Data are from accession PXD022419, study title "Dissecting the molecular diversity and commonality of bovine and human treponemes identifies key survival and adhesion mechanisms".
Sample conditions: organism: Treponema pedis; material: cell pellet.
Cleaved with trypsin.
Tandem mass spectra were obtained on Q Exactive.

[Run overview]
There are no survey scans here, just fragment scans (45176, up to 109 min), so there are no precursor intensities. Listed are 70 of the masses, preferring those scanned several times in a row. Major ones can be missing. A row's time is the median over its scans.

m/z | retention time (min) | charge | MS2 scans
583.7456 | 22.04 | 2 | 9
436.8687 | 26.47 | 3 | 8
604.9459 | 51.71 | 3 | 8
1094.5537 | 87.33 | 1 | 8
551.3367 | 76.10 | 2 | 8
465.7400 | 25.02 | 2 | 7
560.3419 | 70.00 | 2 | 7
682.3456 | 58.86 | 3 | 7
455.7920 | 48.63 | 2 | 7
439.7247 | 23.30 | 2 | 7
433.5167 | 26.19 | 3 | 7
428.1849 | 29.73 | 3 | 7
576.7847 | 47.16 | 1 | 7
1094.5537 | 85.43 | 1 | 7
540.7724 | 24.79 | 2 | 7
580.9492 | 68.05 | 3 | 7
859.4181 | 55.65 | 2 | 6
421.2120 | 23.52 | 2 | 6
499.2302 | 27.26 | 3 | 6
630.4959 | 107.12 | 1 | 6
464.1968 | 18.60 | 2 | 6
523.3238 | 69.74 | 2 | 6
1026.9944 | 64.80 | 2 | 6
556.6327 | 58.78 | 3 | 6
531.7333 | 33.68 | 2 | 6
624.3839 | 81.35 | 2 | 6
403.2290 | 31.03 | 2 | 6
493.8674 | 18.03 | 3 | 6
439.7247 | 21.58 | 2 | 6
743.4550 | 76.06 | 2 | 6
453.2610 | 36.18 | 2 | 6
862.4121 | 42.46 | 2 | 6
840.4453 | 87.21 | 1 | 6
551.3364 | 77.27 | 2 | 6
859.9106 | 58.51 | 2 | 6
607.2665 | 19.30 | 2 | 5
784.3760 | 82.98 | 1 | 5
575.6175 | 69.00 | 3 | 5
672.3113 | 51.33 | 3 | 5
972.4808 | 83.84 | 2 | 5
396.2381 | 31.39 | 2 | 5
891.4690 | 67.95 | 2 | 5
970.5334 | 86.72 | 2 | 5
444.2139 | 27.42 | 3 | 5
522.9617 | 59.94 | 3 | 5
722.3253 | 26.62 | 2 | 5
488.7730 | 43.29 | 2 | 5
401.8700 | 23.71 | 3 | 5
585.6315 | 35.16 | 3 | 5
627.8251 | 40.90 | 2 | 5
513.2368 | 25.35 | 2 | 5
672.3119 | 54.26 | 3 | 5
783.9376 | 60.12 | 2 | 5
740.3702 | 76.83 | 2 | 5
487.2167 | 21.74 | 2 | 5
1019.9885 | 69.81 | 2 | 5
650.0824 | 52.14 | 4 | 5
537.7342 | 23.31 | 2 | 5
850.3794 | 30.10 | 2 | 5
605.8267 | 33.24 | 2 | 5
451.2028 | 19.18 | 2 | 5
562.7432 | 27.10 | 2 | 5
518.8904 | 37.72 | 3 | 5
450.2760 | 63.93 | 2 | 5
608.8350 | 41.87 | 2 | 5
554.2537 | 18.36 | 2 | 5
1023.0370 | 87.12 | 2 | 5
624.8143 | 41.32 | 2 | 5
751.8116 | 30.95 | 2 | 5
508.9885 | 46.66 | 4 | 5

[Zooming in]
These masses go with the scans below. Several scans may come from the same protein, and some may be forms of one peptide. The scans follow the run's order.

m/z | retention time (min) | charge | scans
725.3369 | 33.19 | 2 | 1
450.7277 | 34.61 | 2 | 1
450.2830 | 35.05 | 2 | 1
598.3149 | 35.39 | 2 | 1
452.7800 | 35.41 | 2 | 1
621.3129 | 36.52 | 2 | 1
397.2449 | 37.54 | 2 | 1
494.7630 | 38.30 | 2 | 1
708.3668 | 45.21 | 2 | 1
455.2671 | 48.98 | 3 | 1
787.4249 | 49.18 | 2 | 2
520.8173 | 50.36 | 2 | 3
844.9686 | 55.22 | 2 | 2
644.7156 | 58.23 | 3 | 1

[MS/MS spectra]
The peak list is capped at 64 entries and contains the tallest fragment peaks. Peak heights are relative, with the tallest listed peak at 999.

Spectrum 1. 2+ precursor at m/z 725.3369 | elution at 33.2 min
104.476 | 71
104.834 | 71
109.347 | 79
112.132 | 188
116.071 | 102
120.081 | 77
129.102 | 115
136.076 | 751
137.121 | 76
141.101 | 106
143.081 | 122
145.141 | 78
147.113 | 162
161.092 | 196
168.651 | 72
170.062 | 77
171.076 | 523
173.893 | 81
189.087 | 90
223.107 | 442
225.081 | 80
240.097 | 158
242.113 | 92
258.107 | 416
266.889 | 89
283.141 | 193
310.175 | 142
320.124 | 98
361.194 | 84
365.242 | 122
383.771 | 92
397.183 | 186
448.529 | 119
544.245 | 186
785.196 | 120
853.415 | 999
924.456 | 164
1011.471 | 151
Proposed peptides:
- TSSYSAPANNFYK, probability 0.99
Annotated peaks: 120.081: imm. F | 129.102: y1-H2O | 136.076: imm. Y | 147.113: y1 | 161.092: a2 | 171.076: b2-H2O | 189.087: b2 | 258.107: b3-H2O | 283.141: internal PAN | 310.175: y2 | 397.183: internal PANN | 853.415: y7 | 924.456: y8 | 1011.471: y9

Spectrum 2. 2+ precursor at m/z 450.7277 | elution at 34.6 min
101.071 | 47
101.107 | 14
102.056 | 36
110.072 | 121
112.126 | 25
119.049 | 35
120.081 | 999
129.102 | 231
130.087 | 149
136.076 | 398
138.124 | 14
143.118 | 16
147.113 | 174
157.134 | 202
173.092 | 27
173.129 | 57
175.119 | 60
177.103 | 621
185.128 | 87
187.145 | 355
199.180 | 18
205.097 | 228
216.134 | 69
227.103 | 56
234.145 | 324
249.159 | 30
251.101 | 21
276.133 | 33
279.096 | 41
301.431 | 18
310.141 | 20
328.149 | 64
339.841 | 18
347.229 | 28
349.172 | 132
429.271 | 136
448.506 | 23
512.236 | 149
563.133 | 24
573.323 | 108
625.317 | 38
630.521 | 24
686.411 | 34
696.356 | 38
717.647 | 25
Proposed peptides:
- GFAIYDSK, probability 0.99
Annotated peaks: 101.107: imm. K | 120.081: imm. F | 129.102: y1-H2O | 130.087: y1-NH3 | 136.076: imm. Y | 147.113: y1 | 157.134: internal AI-CO | 177.103: a2 | 185.128: internal AI | 205.097: b2 | 216.134: y2-H2O | 234.145: y2 | 251.101: internal YD-CO | 276.133: b3 | 279.096: internal YD | 349.172: y3 | 512.236: y4 | 625.317: y5 | 696.356: y6

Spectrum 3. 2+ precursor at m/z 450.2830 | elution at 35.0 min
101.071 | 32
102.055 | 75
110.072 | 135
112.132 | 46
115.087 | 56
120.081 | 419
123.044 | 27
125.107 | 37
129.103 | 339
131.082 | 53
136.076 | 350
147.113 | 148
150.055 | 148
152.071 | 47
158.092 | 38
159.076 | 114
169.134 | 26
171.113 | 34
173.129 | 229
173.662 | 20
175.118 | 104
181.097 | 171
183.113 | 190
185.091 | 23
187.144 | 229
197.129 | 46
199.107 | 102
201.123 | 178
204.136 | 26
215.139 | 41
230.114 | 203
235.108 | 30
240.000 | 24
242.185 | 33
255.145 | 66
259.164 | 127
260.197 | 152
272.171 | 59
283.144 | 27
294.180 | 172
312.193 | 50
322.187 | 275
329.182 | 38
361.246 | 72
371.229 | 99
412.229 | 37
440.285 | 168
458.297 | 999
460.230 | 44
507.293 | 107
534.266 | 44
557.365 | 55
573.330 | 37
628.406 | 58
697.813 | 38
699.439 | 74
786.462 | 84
Proposed peptides:
- LSAAVPTLK, probability 0.99
Annotated peaks: 129.103: y1-H2O | 147.113: y1 | 173.129: a2 | 183.113: b2-H2O | 201.123: b2 | 230.114: internal SAA | 242.185: y2-H2O | 260.197: y2 | 294.180: internal PTL-H2O | 312.193: internal PTL | 329.182: internal SAAV | 361.246: y3 | 440.285: y4-H2O | 458.297: y4 | 557.365: y5 | 628.406: y6 | 699.439: y7

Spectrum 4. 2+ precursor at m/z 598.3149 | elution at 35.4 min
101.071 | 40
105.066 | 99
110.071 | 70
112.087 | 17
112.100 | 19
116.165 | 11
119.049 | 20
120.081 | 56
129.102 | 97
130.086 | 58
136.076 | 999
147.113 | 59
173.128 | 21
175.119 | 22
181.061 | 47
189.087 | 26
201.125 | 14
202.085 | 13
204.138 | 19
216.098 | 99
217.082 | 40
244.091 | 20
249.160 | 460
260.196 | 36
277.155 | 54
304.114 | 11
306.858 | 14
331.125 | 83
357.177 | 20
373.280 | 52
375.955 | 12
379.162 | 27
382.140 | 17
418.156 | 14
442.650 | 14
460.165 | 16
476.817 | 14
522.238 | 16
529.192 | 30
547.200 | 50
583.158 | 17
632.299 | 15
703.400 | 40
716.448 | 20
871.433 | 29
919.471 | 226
Proposed peptides:
- YISESNELLK, probability 0.98
Annotated peaks: 129.102: y1-H2O | 130.086: y1-NH3 | 136.076: imm. Y | 147.113: y1 | 173.128: internal IS-CO | 189.087: internal SE-CO | 201.125: internal IS | 216.098: internal NE-CO | 217.082: internal SE | 244.091: internal NE | 249.160: a2 | 260.196: y2 | 277.155: b2 | 304.114: internal SES | 331.125: internal ESN | 357.177: internal NEL | 373.280: y3 | 418.156: internal SESN | 460.165: internal ESNE | 703.400: y6 | 919.471: y8

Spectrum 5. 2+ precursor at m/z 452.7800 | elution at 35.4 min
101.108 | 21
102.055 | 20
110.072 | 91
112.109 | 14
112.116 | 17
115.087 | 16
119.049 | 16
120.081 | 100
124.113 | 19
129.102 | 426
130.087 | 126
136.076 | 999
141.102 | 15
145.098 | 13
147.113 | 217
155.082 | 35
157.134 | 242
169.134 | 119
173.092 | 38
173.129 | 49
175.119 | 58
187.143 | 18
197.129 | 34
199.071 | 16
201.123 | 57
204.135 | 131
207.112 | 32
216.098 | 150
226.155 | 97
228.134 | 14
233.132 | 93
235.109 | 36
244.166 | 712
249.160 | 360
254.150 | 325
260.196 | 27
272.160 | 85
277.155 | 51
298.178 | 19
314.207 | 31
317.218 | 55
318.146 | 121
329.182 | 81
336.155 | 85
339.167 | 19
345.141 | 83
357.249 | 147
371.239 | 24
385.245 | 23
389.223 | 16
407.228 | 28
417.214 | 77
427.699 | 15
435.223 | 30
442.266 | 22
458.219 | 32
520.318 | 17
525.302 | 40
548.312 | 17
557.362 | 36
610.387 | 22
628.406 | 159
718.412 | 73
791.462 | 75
Proposed peptides:
- IYATVLPK, probability 0.99
Annotated peaks: 101.108: imm. K | 129.102: y1-H2O | 130.087: y1-NH3 | 136.076: imm. Y | 145.098: internal AT-CO | 147.113: y1 | 155.082: internal AT-H2O | 173.092: internal AT | 173.129: internal TV-CO | 201.123: internal TV | 207.112: internal YA-CO | 226.155: y2-H2O | 235.109: internal YA | 244.166: y2 | 249.160: a2 | 254.150: internal ATV-H2O | 272.160: internal ATV | 277.155: b2 | 314.207: internal TVL | 318.146: internal YAT-H2O | 336.155: internal YAT | 357.249: y3 | 385.245: internal ATVL | 435.223: internal YATV | 548.312: b5 | 557.362: y5 | 610.387: y6-H2O | 628.406: y6 | 791.462: y7

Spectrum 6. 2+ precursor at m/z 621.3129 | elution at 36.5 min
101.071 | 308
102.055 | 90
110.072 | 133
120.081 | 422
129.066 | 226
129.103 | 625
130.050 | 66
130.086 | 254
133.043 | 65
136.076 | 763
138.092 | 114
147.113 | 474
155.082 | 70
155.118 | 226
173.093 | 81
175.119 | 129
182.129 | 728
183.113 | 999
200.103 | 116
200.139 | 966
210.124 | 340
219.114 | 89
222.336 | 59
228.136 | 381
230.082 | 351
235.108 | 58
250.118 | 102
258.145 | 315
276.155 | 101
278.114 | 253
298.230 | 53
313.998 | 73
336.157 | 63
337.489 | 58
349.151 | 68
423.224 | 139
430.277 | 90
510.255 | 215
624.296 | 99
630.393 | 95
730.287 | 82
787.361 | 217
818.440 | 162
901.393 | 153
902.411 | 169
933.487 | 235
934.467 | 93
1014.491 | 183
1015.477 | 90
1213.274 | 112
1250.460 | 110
Proposed peptides:
- QVINYNSFEK, probability 0.99
Annotated peaks: 101.071: a1 | 102.055: imm. E | 120.081: imm. F | 129.103: y1-H2O | 130.086: y1-NH3 | 136.076: imm. Y | 147.113: y1 | 200.139: a2 | 210.124: b2-H2O | 228.136: b2 | 235.108: internal SF | 250.118: internal NY-CO | 258.145: y2-H2O | 276.155: y2 | 278.114: internal NY | 349.151: internal NSF | 423.224: y3 | 510.255: y4 | 624.296: y5 | 787.361: y6 | 1014.491: y8

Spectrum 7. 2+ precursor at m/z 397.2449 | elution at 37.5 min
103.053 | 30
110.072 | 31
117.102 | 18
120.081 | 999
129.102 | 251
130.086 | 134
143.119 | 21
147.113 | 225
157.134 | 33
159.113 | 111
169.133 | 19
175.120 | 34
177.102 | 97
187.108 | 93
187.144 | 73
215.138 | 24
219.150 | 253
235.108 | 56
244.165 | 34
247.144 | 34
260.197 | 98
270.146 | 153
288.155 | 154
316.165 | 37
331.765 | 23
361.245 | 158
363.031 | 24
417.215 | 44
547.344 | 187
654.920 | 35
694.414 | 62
Proposed peptides:
- VFSVTLK, probability 0.90
Annotated peaks: 120.081: imm. F | 129.102: y1-H2O | 130.086: y1-NH3 | 147.113: y1 | 159.113: internal SV-CO | 187.108: internal SV | 187.144: internal TL-CO | 215.138: internal TL | 219.150: a2 | 235.108: internal FS | 247.144: b2 | 260.197: y2 | 270.146: internal SVT-H2O | 288.155: internal SVT | 316.165: b3-H2O | 361.245: y3 | 547.344: y5 | 694.414: y6

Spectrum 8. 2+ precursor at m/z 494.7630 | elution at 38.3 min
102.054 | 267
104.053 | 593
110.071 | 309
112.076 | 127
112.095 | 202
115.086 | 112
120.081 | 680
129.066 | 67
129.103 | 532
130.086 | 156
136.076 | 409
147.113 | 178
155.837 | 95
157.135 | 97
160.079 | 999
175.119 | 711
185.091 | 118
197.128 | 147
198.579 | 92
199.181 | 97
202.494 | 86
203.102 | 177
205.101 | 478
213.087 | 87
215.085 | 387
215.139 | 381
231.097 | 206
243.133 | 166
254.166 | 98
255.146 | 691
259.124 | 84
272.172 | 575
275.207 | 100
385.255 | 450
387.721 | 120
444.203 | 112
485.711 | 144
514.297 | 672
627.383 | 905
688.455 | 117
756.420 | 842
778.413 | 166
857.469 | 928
Proposed peptides:
- MTEIEIPR, probability 0.99
Annotated peaks: 102.054: imm. E | 104.053: imm. M | 175.119: y1 | 203.102: internal TE-CO | 205.101: a2 | 213.087: internal TE-H2O | 215.085: b2-H2O | 215.139: internal EI-CO | 231.097: internal TE | 243.133: internal EI | 255.146: y2-NH3 | 272.172: y2 | 385.255: y3 | 514.297: y4 | 627.383: y5 | 756.420: y6 | 857.469: y7

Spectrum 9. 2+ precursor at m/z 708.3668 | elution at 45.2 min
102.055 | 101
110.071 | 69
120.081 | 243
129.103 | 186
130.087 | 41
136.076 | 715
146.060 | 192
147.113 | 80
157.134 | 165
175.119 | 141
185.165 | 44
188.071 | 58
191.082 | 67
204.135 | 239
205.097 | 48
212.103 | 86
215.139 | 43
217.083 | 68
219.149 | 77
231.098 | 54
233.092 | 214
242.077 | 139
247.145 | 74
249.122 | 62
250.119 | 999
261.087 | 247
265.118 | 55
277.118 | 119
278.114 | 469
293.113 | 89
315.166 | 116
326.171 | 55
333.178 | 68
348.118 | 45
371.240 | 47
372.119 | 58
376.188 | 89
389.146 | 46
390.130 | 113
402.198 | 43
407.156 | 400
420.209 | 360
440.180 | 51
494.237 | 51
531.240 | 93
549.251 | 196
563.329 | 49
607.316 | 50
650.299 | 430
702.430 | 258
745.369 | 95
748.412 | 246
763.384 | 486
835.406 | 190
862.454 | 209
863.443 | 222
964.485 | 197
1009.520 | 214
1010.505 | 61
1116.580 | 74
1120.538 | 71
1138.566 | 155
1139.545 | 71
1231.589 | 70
Proposed peptides:
- AIDGNNEPIVAFR, probability 0.90
Annotated peaks: 102.055: imm. E | 120.081: imm. F | 157.134: a2 | 175.119: y1 | 702.430: y6 | 1116.580: y10 | 1231.589: y11
Probably co-isolated: NYEFVLTESEGK, 2+, precursor 708.34. Ions: 147.113: y1 | 204.135: y2 | 278.114: b2 | 333.178: y3 | 407.156: b3 | 420.209: y4 | 549.251: y5 | 650.299: y6 | 763.384: y7 | 862.454: y8 | 1009.520: y9 | 1138.566: y10

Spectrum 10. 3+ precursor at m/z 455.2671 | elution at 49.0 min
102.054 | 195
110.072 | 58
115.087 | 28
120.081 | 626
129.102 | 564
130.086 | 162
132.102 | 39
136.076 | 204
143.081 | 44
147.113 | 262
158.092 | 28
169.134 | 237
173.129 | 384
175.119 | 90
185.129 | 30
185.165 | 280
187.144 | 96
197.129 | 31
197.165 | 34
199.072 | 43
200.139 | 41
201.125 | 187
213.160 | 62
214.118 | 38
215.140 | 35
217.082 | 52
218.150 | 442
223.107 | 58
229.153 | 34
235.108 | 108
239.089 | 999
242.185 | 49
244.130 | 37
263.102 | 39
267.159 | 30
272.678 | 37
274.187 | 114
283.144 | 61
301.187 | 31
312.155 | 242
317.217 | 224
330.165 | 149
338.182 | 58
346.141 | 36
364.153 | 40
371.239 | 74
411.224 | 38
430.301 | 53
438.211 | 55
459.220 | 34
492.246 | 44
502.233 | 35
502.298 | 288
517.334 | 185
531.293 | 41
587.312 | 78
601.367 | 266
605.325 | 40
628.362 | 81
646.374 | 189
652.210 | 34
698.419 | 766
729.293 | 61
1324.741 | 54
Proposed peptides:
- LKDFTIESLVAK, probability 0.99
Annotated peaks: 102.054: imm. E | 120.081: imm. F | 129.102: y1-H2O | 130.086: y1-NH3 | 147.113: y1 | 200.139: y2-H2O | 201.125: y2-NH3 | 218.150: y2 | 242.185: b2 | 244.130: b4-NH3++ | 312.155: internal IES-H2O | 317.217: y3 | 330.165: internal IES | 430.301: y4 | 492.246: internal KDFT | 517.334: y5 | 587.312: b5-H2O | 605.325: b5 | 628.362: y6-H2O | 646.374: y6

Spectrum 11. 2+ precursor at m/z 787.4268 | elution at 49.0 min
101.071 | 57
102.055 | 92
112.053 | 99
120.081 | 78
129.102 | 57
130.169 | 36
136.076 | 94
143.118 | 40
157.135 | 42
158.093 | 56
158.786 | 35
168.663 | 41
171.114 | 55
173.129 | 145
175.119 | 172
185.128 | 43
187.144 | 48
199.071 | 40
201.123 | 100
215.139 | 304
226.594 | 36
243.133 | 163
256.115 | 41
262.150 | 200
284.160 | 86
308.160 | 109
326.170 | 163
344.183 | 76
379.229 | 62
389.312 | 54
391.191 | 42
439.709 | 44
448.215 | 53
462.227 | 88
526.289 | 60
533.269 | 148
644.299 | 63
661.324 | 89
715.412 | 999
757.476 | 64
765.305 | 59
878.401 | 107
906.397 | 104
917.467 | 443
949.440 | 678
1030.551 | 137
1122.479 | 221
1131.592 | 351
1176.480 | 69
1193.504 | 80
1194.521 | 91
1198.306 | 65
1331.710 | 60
Proposed peptides:
- EITVTISDPITQTR, probability 0.99
Annotated peaks: 101.071: imm. Q | 102.055: a1 | 158.093: y1-NH3 | 173.129: internal TV-CO | 175.119: y1 | 201.123: internal TV | 215.139: a2 | 243.133: b2 | 326.170: b3-H2O | 344.183: b3 | 526.289: b5-H2O | 715.412: y6 | 917.467: y8 | 1030.551: y9 | 1131.592: y10 | 1331.710: y12

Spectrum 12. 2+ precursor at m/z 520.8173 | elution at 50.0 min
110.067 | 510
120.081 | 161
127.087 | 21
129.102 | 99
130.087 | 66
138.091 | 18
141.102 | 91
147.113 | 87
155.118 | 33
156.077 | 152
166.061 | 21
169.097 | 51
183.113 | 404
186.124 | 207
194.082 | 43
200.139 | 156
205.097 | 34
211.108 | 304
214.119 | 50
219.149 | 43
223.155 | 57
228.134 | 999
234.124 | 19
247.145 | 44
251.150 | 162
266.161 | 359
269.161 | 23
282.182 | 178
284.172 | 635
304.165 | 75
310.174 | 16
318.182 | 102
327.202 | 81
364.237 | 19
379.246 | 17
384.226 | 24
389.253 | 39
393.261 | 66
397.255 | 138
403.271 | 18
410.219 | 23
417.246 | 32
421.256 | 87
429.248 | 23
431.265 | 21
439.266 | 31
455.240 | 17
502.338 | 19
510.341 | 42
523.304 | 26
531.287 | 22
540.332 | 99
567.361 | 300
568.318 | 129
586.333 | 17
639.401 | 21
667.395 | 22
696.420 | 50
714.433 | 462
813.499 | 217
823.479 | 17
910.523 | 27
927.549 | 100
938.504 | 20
Proposed peptides: none found

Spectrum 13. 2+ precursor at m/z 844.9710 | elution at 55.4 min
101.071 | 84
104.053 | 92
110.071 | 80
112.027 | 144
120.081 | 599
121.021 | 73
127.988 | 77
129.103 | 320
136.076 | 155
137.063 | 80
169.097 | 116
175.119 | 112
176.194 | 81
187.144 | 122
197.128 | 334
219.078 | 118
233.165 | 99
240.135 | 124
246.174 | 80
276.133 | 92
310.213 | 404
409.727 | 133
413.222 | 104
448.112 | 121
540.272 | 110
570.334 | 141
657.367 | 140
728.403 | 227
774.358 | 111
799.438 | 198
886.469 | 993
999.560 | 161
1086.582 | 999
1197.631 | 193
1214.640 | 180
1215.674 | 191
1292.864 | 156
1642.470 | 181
Proposed peptides:
- ITLFQSISAASPAVQR, probability 0.99
Annotated peaks: 101.071: imm. Q | 120.081: imm. F | 169.097: internal PA | 175.119: y1 | 187.144: a2 | 197.128: b2-H2O | 276.133: internal FQ | 310.213: b3-H2O | 570.334: y5 | 657.367: y6 | 728.403: y7 | 799.438: y8 | 886.469: y9 | 999.560: y10 | 1086.582: y11 | 1197.631: y12-NH3 | 1214.640: y12

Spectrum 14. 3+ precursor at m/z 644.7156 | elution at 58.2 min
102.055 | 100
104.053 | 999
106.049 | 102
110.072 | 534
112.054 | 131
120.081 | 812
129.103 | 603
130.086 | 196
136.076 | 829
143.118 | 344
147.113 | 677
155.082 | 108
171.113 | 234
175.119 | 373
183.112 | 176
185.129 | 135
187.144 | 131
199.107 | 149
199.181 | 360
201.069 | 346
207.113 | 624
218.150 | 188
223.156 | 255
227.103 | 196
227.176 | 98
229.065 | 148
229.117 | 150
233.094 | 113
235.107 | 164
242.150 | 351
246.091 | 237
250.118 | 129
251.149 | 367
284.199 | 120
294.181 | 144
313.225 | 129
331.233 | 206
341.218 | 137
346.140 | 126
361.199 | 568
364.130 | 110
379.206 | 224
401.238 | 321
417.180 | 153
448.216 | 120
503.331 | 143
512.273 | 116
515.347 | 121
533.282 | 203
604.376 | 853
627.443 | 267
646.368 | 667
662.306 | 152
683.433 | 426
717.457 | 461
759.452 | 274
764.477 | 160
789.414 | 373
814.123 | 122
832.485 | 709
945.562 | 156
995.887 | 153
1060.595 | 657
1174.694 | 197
Proposed peptides: unknown

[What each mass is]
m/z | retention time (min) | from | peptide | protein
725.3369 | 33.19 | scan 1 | TSSYSAPANNFYK | Diguanylate cyclase (S6A551)
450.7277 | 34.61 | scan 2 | GFAIYDSK | Diguanylate cyclase (S6A551)
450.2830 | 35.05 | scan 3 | LSAAVPTLK | Diguanylate cyclase (S6A551)
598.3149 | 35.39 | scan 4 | YISESNELLK | Uncharacterized protein (S5ZX13)
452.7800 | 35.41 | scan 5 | IYATVLPK | Diguanylate cyclase (S6A551)
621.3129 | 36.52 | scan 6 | QVINYNSFEK | Uncharacterized protein (S5ZX13)
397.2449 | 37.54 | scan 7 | VFSVTLK | Uncharacterized protein (S5ZX13)
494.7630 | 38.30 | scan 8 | MTEIEIPR | Uncharacterized protein (S5ZX13)
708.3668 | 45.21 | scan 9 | AIDGNNEPIVAFR | Diguanylate cyclase (S6A551)
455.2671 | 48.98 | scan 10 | LKDFTIESLVAK | Diguanylate cyclase (S6A551)
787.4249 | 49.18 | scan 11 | EITVTISDPITQTR | Uncharacterized protein (S5ZX13)
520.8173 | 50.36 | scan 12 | unassigned | -
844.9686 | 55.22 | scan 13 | ITLFQSISAASPAVQR | Uncharacterized protein (S5ZX13)
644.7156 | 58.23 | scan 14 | unassigned | -

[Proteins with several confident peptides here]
- Scans 1, 2, 3, 5, 9 and 10: 6 peptides of Diguanylate cyclase (TPE_2599, S6A551, Treponema pedis). These scans cover residues 93-100, 152-160, 198-205, 238-250, 371-382 and 470-482 of its 497 residues.
- Scans 4, 6, 7, 8, 11 and 13: 6 peptides of Uncharacterized protein (TPE_2518, S5ZX13, Treponema pedis). These scans cover residues 65-72, 222-228, 335-348, 351-360, 366-381 and 398-407 of its 467 residues.